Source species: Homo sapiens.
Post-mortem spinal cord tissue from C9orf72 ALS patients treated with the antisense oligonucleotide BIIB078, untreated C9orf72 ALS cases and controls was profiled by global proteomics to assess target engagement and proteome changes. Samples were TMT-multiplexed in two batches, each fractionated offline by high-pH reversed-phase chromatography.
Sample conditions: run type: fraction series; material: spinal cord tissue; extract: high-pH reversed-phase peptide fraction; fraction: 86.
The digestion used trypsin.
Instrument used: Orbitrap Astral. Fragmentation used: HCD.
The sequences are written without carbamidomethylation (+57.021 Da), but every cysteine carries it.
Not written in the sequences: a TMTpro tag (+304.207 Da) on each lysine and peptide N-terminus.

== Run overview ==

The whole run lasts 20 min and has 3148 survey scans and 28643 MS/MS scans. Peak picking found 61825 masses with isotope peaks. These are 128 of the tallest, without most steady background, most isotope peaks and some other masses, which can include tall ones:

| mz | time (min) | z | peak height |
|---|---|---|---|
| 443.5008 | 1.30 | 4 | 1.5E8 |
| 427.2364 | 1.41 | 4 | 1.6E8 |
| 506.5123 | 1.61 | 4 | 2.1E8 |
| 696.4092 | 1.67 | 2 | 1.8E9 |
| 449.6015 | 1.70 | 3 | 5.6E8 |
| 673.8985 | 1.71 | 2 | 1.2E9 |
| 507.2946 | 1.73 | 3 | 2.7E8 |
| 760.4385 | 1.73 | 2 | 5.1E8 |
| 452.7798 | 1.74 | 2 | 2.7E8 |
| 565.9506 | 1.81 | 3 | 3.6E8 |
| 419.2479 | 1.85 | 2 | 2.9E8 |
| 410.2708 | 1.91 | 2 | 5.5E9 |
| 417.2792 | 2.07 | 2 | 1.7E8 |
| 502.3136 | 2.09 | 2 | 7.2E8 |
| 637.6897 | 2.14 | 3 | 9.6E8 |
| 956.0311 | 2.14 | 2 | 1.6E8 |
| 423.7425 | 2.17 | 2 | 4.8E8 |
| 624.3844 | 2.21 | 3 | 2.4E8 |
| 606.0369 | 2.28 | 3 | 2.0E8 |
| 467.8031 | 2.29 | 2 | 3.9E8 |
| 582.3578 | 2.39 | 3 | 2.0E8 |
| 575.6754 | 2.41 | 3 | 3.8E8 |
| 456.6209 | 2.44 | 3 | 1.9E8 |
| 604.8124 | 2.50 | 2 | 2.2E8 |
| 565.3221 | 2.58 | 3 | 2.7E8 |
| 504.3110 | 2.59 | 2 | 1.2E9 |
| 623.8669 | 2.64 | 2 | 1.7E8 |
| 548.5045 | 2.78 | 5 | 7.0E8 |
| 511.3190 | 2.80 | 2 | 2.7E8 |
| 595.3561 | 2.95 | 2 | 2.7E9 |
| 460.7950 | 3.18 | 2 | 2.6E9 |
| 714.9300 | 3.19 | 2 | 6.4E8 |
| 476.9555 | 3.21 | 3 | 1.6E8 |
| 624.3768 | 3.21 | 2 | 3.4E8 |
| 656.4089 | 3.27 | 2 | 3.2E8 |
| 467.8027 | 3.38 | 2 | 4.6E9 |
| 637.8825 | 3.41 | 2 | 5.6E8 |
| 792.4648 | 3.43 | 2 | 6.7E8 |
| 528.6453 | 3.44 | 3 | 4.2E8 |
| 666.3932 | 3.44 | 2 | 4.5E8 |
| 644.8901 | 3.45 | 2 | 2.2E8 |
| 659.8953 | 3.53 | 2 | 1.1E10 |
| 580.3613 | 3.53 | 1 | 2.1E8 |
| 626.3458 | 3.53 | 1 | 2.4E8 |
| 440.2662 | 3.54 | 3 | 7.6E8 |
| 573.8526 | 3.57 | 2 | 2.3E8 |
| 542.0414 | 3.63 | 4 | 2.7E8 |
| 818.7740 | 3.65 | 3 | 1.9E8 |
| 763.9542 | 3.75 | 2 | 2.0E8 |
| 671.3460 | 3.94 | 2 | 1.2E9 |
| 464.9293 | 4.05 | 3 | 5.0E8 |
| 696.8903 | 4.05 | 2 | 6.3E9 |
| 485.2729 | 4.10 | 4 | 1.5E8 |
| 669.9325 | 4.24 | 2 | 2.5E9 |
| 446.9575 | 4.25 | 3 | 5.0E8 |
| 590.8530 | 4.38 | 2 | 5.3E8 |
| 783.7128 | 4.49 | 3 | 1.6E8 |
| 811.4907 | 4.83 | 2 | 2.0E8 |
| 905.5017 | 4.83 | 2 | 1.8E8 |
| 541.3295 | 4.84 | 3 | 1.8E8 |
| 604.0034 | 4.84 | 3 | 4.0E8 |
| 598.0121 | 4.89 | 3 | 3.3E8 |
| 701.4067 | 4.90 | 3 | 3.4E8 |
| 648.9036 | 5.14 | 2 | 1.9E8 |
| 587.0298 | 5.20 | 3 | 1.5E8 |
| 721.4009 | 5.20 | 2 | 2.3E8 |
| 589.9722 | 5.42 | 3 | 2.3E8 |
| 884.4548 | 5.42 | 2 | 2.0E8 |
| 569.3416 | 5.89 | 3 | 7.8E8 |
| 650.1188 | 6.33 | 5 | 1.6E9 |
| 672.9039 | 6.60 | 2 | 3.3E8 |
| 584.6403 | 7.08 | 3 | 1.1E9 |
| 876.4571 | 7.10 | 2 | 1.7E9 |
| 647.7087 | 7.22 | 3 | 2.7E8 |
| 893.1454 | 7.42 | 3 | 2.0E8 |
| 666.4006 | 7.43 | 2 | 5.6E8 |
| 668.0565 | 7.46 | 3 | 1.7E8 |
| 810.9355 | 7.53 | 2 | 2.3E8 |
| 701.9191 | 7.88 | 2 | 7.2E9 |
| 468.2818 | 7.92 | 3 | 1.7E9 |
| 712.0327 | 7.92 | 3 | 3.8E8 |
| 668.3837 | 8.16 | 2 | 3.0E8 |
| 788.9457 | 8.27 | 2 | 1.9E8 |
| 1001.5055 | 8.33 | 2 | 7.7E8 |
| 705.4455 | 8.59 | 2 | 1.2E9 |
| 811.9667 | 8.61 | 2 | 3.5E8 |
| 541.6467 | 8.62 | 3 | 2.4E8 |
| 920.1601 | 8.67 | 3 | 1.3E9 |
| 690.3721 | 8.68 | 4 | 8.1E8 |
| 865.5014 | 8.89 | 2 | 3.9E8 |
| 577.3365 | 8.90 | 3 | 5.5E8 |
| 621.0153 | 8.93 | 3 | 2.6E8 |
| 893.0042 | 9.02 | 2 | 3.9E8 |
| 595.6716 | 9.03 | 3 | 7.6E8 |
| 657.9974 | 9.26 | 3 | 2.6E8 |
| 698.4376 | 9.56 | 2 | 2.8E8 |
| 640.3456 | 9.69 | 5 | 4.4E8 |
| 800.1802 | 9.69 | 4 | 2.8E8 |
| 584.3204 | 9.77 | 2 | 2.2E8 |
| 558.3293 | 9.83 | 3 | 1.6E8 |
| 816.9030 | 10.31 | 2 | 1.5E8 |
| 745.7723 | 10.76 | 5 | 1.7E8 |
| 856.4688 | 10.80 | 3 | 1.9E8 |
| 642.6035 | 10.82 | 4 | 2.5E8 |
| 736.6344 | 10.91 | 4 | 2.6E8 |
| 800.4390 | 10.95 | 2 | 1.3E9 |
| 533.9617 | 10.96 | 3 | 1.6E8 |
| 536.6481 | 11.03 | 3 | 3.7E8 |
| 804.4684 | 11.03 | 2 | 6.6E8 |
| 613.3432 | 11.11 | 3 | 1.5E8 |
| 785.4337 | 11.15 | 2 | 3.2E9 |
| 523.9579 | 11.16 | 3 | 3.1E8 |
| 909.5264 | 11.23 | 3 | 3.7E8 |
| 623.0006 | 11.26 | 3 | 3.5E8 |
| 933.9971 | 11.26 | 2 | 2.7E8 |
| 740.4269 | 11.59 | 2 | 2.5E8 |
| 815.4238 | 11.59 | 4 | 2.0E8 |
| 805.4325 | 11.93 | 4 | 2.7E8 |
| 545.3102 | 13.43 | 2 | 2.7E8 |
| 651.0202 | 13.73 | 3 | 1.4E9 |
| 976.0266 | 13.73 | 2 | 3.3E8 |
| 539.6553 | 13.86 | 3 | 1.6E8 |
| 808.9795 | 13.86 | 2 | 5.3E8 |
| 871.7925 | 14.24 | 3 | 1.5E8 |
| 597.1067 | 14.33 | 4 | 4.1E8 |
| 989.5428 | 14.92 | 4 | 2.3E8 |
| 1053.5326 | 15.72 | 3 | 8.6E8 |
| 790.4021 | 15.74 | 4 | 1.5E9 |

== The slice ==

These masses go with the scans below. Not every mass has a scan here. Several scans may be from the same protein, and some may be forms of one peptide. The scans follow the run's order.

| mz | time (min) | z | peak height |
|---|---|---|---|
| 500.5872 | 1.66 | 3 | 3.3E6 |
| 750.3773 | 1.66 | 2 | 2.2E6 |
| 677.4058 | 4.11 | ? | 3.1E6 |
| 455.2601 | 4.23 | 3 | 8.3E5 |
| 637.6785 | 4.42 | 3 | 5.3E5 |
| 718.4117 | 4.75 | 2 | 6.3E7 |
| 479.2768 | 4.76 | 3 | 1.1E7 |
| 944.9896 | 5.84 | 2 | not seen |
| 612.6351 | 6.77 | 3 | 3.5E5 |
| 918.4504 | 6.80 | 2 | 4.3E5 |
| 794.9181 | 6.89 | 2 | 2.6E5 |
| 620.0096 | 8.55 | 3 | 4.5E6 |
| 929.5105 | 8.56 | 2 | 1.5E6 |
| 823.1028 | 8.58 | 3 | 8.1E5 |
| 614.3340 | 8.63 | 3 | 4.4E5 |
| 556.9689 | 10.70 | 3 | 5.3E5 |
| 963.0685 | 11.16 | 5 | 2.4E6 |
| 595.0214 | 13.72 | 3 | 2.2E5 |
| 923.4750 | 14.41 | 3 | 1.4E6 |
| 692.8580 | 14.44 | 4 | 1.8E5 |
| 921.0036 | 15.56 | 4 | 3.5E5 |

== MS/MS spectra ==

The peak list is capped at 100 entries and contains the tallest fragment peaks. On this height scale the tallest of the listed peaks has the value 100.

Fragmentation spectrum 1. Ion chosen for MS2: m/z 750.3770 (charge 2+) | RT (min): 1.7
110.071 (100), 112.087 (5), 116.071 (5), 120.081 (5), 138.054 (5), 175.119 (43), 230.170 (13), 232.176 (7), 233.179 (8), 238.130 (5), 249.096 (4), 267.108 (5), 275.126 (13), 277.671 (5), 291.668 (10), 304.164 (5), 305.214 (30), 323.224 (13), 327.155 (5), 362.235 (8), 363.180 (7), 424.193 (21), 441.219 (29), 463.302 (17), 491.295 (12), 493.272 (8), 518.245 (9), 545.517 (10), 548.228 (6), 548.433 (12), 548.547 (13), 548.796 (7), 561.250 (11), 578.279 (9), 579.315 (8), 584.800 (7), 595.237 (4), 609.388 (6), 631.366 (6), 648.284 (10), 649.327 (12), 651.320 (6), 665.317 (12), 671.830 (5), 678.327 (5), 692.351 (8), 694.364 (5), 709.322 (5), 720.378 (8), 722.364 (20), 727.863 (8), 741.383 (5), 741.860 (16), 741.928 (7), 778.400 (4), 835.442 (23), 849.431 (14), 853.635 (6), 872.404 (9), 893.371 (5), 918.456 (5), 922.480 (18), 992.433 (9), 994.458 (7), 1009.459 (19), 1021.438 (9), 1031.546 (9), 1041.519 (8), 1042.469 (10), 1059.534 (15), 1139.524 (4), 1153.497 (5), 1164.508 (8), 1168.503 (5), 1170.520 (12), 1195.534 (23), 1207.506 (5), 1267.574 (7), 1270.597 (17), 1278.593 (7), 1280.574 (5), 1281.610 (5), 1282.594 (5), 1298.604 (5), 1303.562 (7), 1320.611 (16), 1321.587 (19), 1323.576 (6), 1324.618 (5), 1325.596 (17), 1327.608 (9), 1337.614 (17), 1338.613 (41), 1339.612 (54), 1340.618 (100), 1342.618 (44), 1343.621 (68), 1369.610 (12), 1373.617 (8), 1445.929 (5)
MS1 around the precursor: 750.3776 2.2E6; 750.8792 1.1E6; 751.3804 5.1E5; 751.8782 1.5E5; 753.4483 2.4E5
Explained peaks: 175.119 is y1+; 304.164 is y2+; 441.219 is y3+; 578.279 is y4+; 665.317 is y5+; 778.400 is y6+; 849.431 is y7+; 1009.459 is y8+; 491.295 is b1+; 651.320 is b2+; 722.364 is b3+; 835.442 is b4+; 922.480 is b5+; 1059.534 is b6+; 424.193 is y3-NH3+; 561.250 is y4-NH3+; 648.284 is y5-NH3+; 992.433 is y8-NH3+; 1041.519 is b6-H2O+; 463.302 is a1+; 694.364 is a3+; 1031.546 is a6+; 741.383 is p-H2O++; 741.860 is p-NH3++; 110.071 is Imm-H; 112.087 is Imm-R-NH3; 305.214 is whole tag
Possible identities:
* WCALSHHER - firm
From: Serotransferrin (TF, P02787)

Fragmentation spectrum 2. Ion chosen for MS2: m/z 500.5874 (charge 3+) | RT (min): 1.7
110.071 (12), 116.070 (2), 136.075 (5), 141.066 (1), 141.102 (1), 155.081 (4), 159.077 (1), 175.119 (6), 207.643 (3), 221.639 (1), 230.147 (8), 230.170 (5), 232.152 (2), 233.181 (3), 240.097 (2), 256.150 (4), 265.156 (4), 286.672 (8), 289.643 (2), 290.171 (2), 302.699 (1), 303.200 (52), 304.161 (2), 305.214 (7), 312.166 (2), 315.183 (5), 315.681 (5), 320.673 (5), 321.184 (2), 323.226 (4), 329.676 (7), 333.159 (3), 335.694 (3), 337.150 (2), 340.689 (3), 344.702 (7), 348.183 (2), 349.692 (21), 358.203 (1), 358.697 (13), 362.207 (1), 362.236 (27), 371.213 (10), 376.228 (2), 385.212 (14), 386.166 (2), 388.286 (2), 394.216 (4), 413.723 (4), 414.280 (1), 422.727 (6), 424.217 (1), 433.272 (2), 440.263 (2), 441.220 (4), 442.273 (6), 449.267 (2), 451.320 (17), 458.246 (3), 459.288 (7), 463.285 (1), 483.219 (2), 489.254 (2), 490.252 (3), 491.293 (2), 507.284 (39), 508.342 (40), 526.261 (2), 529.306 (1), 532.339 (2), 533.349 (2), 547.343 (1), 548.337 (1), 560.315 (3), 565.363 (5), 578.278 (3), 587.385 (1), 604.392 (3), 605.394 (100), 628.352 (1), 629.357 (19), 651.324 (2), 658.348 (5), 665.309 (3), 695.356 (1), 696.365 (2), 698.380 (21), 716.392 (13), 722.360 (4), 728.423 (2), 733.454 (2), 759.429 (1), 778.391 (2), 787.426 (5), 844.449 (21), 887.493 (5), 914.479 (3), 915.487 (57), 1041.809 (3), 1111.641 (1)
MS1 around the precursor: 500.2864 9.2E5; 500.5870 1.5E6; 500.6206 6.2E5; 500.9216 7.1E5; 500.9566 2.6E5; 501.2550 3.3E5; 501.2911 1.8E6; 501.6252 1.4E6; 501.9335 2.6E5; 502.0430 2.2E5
Same neutral mass as scan 1, in a different charge state and at about the same time. Recurring here: that scan's b2+, b3+, y1+, y2+, y3+, y4+, y5+ and y6+.
Explained peaks: 175.119 is y1+; 304.161 is y2+; 441.220 is y3+; 578.278 is y4+; 289.643 is y4++; 665.309 is y5+; 333.159 is y5++; 778.391 is y6+; 491.293 is b1+; 651.324 is b2+; 722.360 is b3+; 110.071 is Imm-H; 305.214 is whole tag
Possible identities:
* WCALSHHER - good
From: Serotransferrin (TF, P02787)

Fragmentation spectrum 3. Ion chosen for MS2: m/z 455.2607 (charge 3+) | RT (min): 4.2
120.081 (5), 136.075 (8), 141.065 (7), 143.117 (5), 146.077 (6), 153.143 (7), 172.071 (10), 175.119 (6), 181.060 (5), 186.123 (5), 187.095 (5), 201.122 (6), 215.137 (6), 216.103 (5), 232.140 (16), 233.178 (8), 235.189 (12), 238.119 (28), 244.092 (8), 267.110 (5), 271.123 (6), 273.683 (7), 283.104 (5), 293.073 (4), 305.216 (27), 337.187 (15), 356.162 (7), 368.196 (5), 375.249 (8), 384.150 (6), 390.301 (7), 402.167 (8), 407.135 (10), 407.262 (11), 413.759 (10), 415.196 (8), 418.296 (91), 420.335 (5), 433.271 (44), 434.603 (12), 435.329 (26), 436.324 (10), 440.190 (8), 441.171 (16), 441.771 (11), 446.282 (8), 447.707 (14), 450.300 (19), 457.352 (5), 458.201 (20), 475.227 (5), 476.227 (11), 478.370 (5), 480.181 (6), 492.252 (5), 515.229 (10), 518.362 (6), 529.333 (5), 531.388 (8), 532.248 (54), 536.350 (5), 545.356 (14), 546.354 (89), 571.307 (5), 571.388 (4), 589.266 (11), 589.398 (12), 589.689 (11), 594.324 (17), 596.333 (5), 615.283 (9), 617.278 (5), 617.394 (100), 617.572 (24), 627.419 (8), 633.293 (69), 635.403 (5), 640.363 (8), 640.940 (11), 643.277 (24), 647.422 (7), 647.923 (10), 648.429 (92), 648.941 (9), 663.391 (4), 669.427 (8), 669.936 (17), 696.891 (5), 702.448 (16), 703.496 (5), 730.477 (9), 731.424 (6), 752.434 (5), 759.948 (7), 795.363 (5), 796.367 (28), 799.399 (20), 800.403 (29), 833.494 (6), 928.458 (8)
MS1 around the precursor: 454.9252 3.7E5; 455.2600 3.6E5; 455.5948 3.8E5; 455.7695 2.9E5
Explained peaks: 175.119 is y1+; 232.140 is y2+; 475.227 is y4+; 238.119 is y4++; 532.248 is y5+; 633.293 is y6+; 418.296 is b1+; 546.354 is b2+; 617.394 is b3+; 730.477 is b4+; 458.201 is y4-NH3+; 515.229 is y5-NH3+; 615.283 is y6-H2O+; 799.399 is y8-H2O+; 928.458 is y9-NH3+; 529.333 is b2-NH3+; 390.301 is a1+; 518.362 is a2+; 589.398 is a3+; 172.071 is int. GN; 215.137 is int. LT; 244.092 is int. NE; 305.216 is whole tag; 800.403 is y8-H2O+ iso1
Possible identities:
* LQALTGNEGR isolated at M+1 - firm
From: Anamorsin (CIAPIN1, Q6FI81)

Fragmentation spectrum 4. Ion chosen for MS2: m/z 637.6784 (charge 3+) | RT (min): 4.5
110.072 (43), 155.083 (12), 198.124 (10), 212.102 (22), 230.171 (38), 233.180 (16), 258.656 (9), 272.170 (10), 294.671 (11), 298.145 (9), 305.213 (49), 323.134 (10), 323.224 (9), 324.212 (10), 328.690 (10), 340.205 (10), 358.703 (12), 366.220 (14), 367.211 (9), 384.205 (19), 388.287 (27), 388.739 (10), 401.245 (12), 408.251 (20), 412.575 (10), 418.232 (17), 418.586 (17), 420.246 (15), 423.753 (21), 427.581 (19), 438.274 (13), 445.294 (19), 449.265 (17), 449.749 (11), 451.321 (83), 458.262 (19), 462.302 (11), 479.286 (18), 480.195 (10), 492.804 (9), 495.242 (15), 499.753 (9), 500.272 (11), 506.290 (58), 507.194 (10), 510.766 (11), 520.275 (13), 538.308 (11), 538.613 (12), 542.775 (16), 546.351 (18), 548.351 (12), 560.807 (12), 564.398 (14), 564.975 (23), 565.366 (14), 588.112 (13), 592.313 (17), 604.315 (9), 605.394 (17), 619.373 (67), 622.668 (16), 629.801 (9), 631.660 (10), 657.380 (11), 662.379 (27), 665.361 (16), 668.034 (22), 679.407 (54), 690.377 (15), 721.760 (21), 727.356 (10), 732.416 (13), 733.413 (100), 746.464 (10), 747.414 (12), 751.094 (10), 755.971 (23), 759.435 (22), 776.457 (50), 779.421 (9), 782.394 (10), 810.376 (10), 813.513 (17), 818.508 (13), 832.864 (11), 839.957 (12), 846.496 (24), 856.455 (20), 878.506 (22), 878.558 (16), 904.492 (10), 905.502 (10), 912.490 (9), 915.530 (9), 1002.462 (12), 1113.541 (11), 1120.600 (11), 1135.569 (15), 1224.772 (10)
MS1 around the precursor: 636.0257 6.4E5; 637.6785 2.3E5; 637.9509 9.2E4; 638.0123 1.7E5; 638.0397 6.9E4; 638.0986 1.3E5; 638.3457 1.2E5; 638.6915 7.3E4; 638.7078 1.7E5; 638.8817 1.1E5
Explained peaks: 451.321 is y1+; 565.366 is y2+; 679.407 is y3+; 340.205 is y3++; 776.457 is y4+; 388.739 is y4++; 905.502 is y5+; 449.265 is b2+; 506.290 is b3+; 619.373 is b4+; 733.413 is b5+; 846.496 is b6+; 1135.569 is b8+; 662.379 is y3-NH3+; 759.435 is y4-NH3+; 818.508 is a6+; 305.213 is whole tag
Possible identities:
* GSGLNLCEPNNK - firm
From: Serotransferrin (TF, P02787)

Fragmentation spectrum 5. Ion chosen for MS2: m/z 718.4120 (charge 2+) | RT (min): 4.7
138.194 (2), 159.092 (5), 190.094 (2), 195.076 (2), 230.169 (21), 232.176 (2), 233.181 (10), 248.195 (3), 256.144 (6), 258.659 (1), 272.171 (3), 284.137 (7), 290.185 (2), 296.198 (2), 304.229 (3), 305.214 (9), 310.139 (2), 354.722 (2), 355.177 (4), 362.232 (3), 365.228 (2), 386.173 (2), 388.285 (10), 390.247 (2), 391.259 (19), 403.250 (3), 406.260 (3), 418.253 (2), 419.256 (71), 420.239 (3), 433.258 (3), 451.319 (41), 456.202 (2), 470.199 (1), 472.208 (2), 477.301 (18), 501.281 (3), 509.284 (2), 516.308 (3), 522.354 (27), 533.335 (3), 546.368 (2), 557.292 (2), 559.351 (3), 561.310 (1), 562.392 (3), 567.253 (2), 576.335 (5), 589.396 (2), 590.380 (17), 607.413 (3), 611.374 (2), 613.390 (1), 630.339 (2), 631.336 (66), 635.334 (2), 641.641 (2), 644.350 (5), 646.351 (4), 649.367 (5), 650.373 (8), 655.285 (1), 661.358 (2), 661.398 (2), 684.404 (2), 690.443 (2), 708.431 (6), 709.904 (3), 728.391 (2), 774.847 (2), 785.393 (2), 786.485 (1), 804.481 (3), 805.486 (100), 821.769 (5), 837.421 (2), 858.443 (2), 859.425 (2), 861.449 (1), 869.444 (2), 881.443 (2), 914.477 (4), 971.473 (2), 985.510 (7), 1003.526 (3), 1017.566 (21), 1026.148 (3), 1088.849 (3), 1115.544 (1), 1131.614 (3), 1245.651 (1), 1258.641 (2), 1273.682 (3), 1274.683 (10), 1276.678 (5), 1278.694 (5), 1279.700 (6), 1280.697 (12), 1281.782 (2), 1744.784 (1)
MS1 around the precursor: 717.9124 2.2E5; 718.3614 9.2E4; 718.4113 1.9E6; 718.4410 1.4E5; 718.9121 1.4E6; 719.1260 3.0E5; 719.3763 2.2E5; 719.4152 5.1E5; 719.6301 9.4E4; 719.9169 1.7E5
Explained peaks: 451.319 is y1+; 522.354 is y2+; 708.431 is y3+; 805.486 is y4+; 403.250 is y4++; 1017.566 is y6+; 509.284 is y6++; 419.256 is b1+; 516.308 is b2+; 631.336 is b3+; 728.391 is b4+; 914.477 is b5+; 985.510 is b6+; 391.259 is a1+; 709.904 is p-NH3++; 256.144 is int. PW-CO; 284.137 is int. PW; 310.139 is int. PDP; 355.177 is int. PWA; 470.199 is int. DPWA; 567.253 is int. PDPWA; 159.092 is Imm-W; 305.214 is whole tag
Possible identities:
* NPDPWAK - firm
From: Serotransferrin (TF, P02787)

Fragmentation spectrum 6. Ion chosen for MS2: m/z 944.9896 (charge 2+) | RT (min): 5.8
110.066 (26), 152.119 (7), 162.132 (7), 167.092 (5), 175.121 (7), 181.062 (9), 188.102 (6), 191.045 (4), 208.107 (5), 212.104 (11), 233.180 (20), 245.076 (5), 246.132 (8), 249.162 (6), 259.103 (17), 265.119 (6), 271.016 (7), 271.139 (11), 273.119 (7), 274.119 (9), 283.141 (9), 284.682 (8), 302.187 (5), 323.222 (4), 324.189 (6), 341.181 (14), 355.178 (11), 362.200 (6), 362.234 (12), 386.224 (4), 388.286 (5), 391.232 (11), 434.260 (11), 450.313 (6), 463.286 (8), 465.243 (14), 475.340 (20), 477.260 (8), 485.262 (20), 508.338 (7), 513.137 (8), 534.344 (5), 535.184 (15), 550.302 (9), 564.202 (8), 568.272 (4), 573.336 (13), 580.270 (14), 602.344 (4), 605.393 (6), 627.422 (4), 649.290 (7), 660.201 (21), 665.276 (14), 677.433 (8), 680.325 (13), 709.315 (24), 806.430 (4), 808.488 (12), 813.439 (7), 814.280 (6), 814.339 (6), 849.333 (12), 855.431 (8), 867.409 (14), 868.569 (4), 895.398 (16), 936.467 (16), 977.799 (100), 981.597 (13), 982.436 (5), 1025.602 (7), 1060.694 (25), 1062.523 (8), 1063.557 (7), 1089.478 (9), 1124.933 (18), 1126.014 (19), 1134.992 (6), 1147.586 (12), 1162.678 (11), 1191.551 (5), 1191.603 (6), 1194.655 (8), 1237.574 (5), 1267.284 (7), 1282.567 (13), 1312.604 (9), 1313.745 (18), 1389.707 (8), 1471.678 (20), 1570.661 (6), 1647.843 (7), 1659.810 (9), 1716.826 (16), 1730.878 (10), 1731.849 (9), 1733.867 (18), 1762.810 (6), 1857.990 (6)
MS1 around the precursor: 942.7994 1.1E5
Explained peaks: 508.338 is y2+; 808.488 is y5+; 465.243 is b1+; 580.270 is b2+; 709.315 is b3+; 895.398 is b4+; 982.436 is b5+; 1282.567 is b8+; 936.467 is p-NH3++
Possible identities:
* CDEWSVNSVGK - good
From: Serotransferrin (TF, P02787)

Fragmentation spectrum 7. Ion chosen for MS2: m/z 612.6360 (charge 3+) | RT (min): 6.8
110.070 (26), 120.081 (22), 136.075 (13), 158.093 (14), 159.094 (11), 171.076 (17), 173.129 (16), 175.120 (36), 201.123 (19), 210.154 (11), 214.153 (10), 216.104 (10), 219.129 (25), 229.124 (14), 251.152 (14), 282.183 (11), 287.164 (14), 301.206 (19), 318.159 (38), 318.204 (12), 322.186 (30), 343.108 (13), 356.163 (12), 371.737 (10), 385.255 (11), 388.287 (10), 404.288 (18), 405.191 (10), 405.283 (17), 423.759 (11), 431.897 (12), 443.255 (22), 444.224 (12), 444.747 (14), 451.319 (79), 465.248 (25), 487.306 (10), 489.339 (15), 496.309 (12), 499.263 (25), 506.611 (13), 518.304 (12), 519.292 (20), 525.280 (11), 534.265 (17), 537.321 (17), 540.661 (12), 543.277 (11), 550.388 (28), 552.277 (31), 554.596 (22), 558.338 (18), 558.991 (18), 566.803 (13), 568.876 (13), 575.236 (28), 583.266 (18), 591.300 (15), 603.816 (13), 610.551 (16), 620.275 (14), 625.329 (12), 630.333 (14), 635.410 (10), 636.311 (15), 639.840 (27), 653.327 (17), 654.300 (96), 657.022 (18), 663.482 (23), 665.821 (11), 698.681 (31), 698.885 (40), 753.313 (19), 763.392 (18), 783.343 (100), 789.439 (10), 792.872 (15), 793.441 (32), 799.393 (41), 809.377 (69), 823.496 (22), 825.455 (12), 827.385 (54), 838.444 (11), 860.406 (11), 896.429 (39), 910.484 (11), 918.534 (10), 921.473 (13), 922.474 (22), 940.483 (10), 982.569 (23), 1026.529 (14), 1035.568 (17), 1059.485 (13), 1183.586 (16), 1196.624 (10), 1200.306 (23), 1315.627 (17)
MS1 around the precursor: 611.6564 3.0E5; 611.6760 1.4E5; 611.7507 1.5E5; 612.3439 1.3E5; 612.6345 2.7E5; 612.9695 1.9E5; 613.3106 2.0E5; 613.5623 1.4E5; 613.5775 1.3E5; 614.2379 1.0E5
Explained peaks: 175.120 is y1+; 322.186 is y2+; 583.266 is y4+; 654.300 is y5+; 783.343 is y6+; 896.429 is y7+; 1183.586 is y10+; 465.248 is b1+; 552.277 is b2+; 653.327 is b3+; 827.385 is b5+; 940.483 is b6+; 158.093 is y1-NH3+; 534.265 is b2-H2O+; 809.377 is b5-H2O+; 922.474 is b6-H2O+; 625.329 is a3+; 799.393 is a5+; 120.081 is Imm-F
Possible identities:
* CSTSSLLEACTFR - firm
From: Serotransferrin (TF, P02787)

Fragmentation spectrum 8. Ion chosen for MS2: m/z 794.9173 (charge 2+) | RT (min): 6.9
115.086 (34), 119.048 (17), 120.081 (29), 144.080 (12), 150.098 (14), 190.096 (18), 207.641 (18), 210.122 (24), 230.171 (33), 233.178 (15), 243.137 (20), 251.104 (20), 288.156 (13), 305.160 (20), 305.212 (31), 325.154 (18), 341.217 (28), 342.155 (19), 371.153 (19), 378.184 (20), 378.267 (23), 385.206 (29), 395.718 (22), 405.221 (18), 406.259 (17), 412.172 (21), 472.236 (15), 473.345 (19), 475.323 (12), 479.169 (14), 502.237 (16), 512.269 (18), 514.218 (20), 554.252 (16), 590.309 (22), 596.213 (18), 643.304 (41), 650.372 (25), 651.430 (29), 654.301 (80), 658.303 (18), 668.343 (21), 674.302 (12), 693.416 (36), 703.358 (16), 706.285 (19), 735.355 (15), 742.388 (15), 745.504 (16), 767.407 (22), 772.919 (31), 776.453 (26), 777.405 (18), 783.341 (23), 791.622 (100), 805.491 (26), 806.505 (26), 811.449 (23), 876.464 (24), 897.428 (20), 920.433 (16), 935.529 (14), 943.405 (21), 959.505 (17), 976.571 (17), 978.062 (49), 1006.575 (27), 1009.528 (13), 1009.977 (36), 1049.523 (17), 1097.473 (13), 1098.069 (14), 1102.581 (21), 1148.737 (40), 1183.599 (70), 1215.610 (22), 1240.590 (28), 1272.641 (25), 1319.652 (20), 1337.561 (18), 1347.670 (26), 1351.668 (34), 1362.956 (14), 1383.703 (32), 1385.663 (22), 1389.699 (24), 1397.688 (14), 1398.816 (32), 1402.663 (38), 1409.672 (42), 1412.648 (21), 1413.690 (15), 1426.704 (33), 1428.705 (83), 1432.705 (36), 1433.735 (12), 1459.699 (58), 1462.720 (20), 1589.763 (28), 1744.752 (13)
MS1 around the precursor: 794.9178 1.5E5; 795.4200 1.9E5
Relative to scan 7, the neutral mass is about 247.07 Da lighter. Shared peaks include scan 7's y5+, y6+ and y10+. Moved by the same mass: scan 7's b3+ to 406.259 (b1+ here), b6+ to 693.416 (b4+ here).
Explained peaks: 654.301 is y5+; 783.341 is y6+; 1009.528 is y8+; 1183.599 is y10+; 406.259 is b1+; 693.416 is b4+; 806.505 is b5+; 935.529 is b6+; 1006.575 is b7+; 305.160 is y2-NH3+; 405.221 is y3-H2O+; 378.267 is a1+; 120.081 is Imm-F; 305.212 is whole tag
Possible identities:
* TSSLLEACTFR - firm
From: Serotransferrin (TF, P02787)

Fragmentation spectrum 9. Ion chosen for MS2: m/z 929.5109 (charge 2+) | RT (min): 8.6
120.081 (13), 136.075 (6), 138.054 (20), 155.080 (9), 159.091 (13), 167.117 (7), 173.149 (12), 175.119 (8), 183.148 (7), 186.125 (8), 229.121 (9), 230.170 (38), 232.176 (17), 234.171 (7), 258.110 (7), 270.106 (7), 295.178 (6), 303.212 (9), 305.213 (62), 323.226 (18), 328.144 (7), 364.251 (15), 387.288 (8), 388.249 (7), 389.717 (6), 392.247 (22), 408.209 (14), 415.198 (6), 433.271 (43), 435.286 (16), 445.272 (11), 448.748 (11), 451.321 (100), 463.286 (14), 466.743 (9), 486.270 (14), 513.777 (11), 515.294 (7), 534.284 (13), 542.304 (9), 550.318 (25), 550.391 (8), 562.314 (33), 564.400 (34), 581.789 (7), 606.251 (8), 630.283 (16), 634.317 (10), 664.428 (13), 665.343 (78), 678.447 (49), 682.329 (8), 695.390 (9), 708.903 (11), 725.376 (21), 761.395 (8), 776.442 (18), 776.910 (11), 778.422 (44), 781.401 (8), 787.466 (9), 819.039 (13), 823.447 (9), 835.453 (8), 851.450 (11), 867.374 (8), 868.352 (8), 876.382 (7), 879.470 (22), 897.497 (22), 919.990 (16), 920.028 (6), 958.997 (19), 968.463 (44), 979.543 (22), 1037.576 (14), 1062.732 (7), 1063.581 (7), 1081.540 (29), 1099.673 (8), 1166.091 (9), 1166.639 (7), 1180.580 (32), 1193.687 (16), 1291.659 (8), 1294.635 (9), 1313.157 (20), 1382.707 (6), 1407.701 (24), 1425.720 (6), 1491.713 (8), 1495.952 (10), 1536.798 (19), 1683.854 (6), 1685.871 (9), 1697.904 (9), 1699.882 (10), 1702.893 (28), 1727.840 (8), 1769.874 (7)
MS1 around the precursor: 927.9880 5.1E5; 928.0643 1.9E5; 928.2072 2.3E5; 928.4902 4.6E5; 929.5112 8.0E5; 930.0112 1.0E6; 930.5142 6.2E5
Explained peaks: 451.321 is y1+; 564.400 is y2+; 678.447 is y3+; 979.543 is y5+; 1193.687 is y7+; 392.247 is b1+; 463.286 is b2+; 550.318 is b3+; 665.343 is b4+; 778.422 is b5+; 879.470 is b6+; 1180.580 is b8+; 1294.635 is b9+; 1407.701 is b10+; 776.442 is y4-NH3+; 1063.581 is y6-NH3+; 725.376 is y10-NH3++; 445.272 is b2-H2O+; 364.251 is a1+; 435.286 is a2+; 159.091 is Imm-W; 305.213 is whole tag
Possible identities:
* SASDLTWDNLK - firm
From: Serotransferrin (TF, P02787)

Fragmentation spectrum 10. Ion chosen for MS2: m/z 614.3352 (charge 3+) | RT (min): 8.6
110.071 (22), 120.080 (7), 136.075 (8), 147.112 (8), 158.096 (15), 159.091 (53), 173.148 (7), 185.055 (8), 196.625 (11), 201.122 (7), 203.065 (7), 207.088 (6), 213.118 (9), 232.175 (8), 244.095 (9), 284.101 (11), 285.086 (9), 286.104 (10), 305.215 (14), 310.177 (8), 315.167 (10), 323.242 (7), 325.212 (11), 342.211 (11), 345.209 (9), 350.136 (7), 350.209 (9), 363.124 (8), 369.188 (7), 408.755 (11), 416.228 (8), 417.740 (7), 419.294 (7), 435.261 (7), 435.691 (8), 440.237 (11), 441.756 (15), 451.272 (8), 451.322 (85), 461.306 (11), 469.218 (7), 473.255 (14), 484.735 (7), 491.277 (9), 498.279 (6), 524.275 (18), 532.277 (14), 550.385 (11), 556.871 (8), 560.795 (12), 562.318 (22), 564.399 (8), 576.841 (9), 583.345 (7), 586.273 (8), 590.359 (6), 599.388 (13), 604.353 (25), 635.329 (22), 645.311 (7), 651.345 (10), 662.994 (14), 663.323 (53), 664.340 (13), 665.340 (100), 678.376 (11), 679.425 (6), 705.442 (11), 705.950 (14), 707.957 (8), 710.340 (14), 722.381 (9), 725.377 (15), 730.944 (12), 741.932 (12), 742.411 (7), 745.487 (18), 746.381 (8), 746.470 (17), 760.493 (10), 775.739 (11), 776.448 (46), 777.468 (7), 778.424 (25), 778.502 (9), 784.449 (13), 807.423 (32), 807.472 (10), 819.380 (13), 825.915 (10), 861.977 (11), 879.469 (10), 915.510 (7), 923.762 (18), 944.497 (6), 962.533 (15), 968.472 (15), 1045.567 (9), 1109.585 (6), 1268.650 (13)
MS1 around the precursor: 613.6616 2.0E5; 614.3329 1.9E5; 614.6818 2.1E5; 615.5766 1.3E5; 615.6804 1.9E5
Against scan 9, this peptide measures about 17.02 Da lighter. Recurring here: scan 9's b4+, b5+, b6+, y1+ and y2+. Shifted by that mass: that scan's y5+ to 962.533.
Explained peaks: 451.322 is y1+; 564.399 is y2+; 776.448 is y4+; 962.533 is y5+; 725.377 is y10++; 665.340 is b4+; 778.424 is b5+; 879.469 is b6+; 473.255 is y5-NH3++; 1045.567 is y6-H2O+; 159.091 is Imm-W; 305.215 is whole tag
Possible identities:
* SASDLTWDN(-17.03)LK - fair
From: Serotransferrin (TF, P02787), if the peptide is right

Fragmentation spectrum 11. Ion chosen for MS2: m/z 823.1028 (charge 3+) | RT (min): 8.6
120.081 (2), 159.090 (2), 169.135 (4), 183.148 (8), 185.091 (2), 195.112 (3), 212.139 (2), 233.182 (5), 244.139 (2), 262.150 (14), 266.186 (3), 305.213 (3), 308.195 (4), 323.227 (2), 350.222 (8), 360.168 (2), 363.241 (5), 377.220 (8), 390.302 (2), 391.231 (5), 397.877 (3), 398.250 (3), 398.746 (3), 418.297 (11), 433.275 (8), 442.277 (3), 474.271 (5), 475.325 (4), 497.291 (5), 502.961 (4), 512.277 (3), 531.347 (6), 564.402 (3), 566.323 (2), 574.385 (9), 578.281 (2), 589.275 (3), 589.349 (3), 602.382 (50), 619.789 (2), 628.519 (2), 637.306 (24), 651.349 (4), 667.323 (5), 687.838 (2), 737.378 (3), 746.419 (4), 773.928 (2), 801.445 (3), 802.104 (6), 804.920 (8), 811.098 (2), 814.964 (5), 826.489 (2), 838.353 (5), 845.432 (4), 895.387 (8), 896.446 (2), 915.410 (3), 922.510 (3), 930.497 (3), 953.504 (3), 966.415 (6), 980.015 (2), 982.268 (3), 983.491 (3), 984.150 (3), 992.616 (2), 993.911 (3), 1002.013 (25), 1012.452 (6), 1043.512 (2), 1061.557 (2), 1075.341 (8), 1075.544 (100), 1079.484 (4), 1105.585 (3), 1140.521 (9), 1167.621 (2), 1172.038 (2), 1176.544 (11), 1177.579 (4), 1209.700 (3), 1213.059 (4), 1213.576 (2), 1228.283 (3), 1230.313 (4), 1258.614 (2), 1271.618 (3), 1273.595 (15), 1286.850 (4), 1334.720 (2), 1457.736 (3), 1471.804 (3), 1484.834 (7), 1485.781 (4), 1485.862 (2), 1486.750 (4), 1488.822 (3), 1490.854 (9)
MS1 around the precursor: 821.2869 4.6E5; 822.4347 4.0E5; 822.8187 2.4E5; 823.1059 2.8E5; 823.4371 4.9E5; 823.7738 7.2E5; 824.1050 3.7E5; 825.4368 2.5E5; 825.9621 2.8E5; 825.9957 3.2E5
Explained peaks: 262.150 is y2+; 838.353 is y8+; 895.387 is y9+; 966.415 is y10+; 1079.484 is y11+; 1176.544 is y12+; 1273.595 is y13+; 637.306 is y13++; 687.838 is y14++; 418.297 is b1+; 531.347 is b2+; 602.382 is b3+; 992.616 is b7+; 244.139 is y2-H2O+; 390.302 is a1+; 574.385 is a3+; 308.195 is int. PPL; 391.231 is int. PPPV; 305.213 is whole tag
Possible identities:
* LP(+15.99)APPPVTTPPLAGGSSTEDSR - good
From: Collagen alpha-1(XVIII) chain (COL18A1, P39060)

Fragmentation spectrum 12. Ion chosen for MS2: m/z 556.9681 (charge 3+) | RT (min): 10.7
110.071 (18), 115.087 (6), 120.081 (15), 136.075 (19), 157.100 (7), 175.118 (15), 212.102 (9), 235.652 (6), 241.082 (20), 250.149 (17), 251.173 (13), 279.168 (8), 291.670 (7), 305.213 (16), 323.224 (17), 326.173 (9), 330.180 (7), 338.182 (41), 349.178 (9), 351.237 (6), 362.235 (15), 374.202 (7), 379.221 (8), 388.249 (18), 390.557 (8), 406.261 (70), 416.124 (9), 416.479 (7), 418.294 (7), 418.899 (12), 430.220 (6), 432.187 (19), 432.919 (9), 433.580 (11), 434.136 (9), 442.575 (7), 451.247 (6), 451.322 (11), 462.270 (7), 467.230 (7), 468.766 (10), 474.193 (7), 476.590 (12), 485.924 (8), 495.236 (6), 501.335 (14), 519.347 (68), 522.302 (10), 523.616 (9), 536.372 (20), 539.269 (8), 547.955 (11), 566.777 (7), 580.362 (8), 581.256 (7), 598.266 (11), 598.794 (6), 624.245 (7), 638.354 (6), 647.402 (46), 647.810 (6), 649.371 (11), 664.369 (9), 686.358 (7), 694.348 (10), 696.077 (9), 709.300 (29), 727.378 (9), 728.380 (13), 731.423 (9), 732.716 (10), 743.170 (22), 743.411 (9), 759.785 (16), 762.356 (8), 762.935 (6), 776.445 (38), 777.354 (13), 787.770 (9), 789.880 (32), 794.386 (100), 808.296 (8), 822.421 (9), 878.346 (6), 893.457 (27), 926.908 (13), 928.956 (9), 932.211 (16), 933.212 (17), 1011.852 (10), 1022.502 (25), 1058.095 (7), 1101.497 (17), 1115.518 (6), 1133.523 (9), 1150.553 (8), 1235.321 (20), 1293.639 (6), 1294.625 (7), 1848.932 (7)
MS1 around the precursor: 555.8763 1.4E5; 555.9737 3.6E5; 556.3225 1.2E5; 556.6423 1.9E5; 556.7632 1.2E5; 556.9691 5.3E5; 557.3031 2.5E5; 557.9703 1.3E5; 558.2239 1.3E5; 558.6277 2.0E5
Explained peaks: 175.118 is y1+; 338.182 is y2+; 467.230 is y3+; 598.266 is y4+; 794.386 is y6+; 893.457 is y7+; 1022.502 is y8+; 1150.553 is y9+; 406.261 is b1+; 519.347 is b2+; 647.402 is b3+; 776.445 is b4+; 777.354 is y6-NH3+; 1133.523 is y9-NH3+; 566.777 is y9-H2O++; 501.335 is b2-H2O+; 136.075 is Imm-Y; 305.213 is whole tag
Possible identities:
* TLQEVLT(-18.01)MEYR - good
From: 3-hydroxyisobutyryl-CoA hydrolase, mitochondrial (HIBCH, Q6NVY1)

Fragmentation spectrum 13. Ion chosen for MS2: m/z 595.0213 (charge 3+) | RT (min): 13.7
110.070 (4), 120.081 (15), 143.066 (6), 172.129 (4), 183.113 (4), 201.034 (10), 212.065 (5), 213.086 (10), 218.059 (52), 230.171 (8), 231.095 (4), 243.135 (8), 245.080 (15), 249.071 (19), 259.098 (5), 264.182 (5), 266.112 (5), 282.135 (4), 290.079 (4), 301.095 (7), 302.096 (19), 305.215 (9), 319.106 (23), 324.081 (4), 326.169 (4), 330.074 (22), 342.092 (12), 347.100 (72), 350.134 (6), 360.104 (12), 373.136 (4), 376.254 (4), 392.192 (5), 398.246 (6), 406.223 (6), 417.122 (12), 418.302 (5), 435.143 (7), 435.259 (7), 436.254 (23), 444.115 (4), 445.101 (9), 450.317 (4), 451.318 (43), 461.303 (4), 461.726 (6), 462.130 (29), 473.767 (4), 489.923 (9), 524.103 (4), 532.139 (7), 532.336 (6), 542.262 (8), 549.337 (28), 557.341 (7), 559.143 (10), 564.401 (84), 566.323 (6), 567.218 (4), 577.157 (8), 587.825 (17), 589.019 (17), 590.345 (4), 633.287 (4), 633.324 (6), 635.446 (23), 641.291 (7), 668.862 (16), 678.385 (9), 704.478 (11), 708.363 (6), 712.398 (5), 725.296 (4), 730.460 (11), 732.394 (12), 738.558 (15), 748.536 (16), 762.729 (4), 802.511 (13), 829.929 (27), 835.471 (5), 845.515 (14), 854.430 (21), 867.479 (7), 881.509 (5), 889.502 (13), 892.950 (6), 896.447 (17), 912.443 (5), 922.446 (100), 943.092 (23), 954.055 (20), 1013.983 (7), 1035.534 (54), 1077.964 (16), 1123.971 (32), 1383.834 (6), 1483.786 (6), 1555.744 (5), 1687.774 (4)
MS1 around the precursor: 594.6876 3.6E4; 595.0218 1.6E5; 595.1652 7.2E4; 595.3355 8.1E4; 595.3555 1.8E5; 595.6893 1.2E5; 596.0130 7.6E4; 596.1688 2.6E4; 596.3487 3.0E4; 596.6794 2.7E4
Explained peaks: 451.318 is y1+; 564.401 is y2+; 635.446 is y3+; 436.254 is b1+; 549.337 is b2+; 678.385 is b3+; 922.446 is b5+; 1035.534 is b6+; 589.019 is p-H2O+++; 305.215 is whole tag
Possible identities:
* MLEEDLLALK - firm
From: 3-hydroxyisobutyryl-CoA hydrolase, mitochondrial (HIBCH, Q6NVY1)

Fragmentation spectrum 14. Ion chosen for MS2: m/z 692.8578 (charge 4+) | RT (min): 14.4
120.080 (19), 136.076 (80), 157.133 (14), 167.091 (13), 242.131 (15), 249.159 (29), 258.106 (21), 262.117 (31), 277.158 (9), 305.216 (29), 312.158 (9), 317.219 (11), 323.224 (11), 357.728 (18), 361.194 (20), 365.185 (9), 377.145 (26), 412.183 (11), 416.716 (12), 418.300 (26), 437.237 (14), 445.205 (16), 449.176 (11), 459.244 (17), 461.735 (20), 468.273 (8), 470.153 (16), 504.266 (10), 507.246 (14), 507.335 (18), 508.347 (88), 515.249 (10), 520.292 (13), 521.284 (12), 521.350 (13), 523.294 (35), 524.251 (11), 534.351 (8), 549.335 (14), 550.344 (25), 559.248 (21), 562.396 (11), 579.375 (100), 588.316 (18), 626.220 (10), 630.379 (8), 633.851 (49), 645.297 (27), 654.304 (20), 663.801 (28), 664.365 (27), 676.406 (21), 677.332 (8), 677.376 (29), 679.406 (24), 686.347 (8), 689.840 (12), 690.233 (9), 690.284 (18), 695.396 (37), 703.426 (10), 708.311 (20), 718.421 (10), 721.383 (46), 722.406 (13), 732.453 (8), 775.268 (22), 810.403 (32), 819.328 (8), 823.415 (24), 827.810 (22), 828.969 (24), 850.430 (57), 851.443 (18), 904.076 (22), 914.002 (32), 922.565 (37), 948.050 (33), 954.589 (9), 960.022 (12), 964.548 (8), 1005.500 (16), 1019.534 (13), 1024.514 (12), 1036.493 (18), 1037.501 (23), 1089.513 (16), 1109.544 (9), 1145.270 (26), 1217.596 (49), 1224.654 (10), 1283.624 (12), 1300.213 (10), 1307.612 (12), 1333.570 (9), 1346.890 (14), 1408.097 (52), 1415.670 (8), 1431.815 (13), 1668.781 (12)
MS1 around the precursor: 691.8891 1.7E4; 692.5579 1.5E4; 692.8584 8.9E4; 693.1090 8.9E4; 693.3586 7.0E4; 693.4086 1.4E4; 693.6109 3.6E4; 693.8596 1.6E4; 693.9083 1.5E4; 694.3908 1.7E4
Explained peaks: 508.347 is y2+; 579.375 is y3+; 954.589 is y6+; 722.406 is y11++; 1024.514 is y17++; 418.300 is b1+; 549.335 is b2+; 664.365 is b3+; 721.383 is b4+; 850.430 is b5+; 1036.493 is b7+; 1089.513 is b8-H2O+; 521.350 is a2+; 258.106 is int. GEA; 262.117 is int. GGF; 377.145 is int. DGGF; 120.080 is Imm-F; 136.076 is Imm-Y
Possible identities:
* IMN(+0.98)GEADAMSLDGGFVYIAGK - firm
From: Serotransferrin (TF, P02787)

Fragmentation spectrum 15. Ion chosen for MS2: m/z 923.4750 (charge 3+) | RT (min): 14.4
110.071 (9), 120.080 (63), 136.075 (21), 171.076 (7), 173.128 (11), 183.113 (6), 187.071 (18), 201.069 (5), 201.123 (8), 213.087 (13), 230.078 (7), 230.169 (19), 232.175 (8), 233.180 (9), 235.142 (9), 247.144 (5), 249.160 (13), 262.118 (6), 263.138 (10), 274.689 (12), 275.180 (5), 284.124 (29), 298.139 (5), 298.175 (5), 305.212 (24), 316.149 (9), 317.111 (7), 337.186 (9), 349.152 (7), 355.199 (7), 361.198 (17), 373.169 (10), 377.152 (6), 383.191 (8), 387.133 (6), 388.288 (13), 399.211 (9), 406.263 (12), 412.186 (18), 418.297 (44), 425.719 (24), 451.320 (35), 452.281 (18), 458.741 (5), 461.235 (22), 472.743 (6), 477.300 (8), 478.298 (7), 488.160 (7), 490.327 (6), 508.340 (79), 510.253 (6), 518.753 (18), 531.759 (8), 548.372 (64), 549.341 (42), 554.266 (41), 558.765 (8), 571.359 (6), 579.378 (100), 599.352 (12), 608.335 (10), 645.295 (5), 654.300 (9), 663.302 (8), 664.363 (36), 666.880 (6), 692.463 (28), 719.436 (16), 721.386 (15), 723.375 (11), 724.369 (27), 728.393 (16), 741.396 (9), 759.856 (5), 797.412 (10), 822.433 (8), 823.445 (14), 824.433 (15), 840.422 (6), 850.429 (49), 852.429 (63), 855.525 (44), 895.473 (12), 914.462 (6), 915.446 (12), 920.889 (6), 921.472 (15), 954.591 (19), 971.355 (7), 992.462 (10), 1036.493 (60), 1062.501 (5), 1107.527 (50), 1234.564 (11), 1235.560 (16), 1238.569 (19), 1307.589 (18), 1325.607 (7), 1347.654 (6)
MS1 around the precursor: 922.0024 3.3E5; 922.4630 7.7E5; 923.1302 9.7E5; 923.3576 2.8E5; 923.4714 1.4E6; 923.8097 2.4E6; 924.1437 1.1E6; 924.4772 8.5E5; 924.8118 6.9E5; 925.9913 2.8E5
Same neutral mass as scan 14, in a different charge state and at about the same time. Recurring here: scan 14's b2+, b3+, b4+, b5+, b7+, y2+, y3+ and y6+.
Explained peaks: 451.320 is y1+; 508.340 is y2+; 579.378 is y3+; 692.463 is y4+; 855.525 is y5+; 954.591 is y6+; 418.297 is b1+; 549.341 is b2+; 664.363 is b3+; 721.386 is b4+; 850.429 is b5+; 921.472 is b6+; 1036.493 is b7+; 1107.527 is b8+; 1238.569 is b9+; 1325.607 is b10+; 490.327 is y2-H2O+; 822.433 is y13-H2O++; 1307.589 is b10-H2O+; 173.128 is int. SL-CO; 183.113 is int. SL-H2O; 187.071 is int. GE; 201.123 is int. SL; 230.078 is int. DGG; 235.142 is int. VY-CO; 247.144 is int. FV; 262.118 is int. GGF; 263.138 is int. VY; 298.139 is int. SLD-H2O; 316.149 is int. SLD; 373.169 is int. SLDG; 120.080 is Imm-F; 136.075 is Imm-Y; 305.212 is whole tag
Possible identities:
* IMN(+0.98)GEADAMSLDGGFVYIAGK - firm
From: Serotransferrin (TF, P02787)

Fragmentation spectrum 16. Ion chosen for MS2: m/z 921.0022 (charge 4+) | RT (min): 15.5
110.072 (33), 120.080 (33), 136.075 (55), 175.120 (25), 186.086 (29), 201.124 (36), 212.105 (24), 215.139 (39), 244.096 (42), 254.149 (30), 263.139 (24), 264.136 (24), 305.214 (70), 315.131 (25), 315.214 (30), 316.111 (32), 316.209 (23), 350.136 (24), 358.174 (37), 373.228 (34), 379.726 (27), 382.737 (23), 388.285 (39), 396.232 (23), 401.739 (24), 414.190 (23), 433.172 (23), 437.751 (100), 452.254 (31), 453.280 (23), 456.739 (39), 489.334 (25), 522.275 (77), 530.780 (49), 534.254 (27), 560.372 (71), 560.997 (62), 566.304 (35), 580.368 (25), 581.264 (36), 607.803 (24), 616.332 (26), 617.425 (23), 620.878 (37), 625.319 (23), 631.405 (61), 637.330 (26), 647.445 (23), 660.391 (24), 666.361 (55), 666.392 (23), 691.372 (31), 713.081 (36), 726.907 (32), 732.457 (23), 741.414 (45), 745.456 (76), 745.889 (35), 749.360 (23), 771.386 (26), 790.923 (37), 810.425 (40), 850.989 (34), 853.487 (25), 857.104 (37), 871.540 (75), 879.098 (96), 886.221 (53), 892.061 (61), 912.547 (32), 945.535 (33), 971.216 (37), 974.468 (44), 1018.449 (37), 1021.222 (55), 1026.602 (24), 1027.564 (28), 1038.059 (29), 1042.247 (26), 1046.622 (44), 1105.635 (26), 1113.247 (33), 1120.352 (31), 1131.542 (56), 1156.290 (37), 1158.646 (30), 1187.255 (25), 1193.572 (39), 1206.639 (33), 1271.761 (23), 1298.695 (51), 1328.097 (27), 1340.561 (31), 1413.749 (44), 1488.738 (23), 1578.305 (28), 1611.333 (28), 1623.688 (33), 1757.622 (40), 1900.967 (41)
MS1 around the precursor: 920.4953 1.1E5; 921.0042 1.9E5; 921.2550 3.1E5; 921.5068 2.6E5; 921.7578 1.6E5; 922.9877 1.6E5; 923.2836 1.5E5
Explained peaks: 215.139 is y2+; 647.445 is y3+; 489.334 is b2+; 560.372 is b3+; 631.405 is b4+; 745.456 is b5+; 945.535 is b7+; 136.075 is Imm-Y; 305.214 is whole tag
Possible identities:
* AIAANEADAVTLDAGLVYDAYLAPNNLKPV - tentative
From: Serotransferrin (TF, P02787), if the peptide is right

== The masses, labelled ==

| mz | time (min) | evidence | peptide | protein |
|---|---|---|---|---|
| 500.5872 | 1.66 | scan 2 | WCALSHHER | TF |
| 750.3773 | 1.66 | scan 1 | WCALSHHER | TF |
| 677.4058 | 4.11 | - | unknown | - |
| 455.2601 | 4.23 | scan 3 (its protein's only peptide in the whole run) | LQALTGNEGR isolated at M+1 | CIAPIN1 (rests on one peptide) |
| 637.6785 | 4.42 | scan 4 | GSGLNLCEPNNK | TF |
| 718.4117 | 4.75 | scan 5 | NPDPWAK | TF |
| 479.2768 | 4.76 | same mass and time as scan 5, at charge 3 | NPDPWAK | TF |
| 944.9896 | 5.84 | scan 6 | CDEWSVNSVGK | TF |
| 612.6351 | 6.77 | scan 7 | CSTSSLLEACTFR | TF |
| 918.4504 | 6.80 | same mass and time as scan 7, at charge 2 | CSTSSLLEACTFR | TF |
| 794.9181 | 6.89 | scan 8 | TSSLLEACTFR | TF |
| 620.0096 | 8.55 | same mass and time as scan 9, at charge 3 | SASDLTWDNLK | TF |
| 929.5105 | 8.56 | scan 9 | SASDLTWDNLK | TF |
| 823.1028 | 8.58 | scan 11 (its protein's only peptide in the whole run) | LP(+15.99)APPPVTTPPLAGGSSTEDSR | COL18A1 (rests on one peptide) |
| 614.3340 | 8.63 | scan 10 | SASDLTWDN(-17.03)LK (uncertain) | TF, if the peptide is right |
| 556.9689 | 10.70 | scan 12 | TLQEVLT(-18.01)MEYR | HIBCH |
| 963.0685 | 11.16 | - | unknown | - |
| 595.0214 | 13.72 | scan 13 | MLEEDLLALK | HIBCH |
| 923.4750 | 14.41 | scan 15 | IMN(+0.98)GEADAMSLDGGFVYIAGK | TF |
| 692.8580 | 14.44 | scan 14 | IMN(+0.98)GEADAMSLDGGFVYIAGK | TF |
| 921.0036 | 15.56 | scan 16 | AIAANEADAVTLDAGLVYDAYLAPNNLKPV (uncertain) | TF, if the peptide is right |

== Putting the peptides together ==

- Scans 1, 2, 4, 5, 6, 7, 8, 9, 14 and 15: 8 peptides of Serotransferrin (TF, P02787). These scans cover residues 363-371, 374-384, 400-420, 454-464, 519-530, 565-571 and 684-696 of its 698 residues. Scans 10 and 16 may belong here too.
- Scans 12 and 13: 2 peptides of 3-hydroxyisobutyryl-CoA hydrolase, mitochondrial (HIBCH, Q6NVY1). These scans cover residues 224-233 and 321-331 of its 386 residues.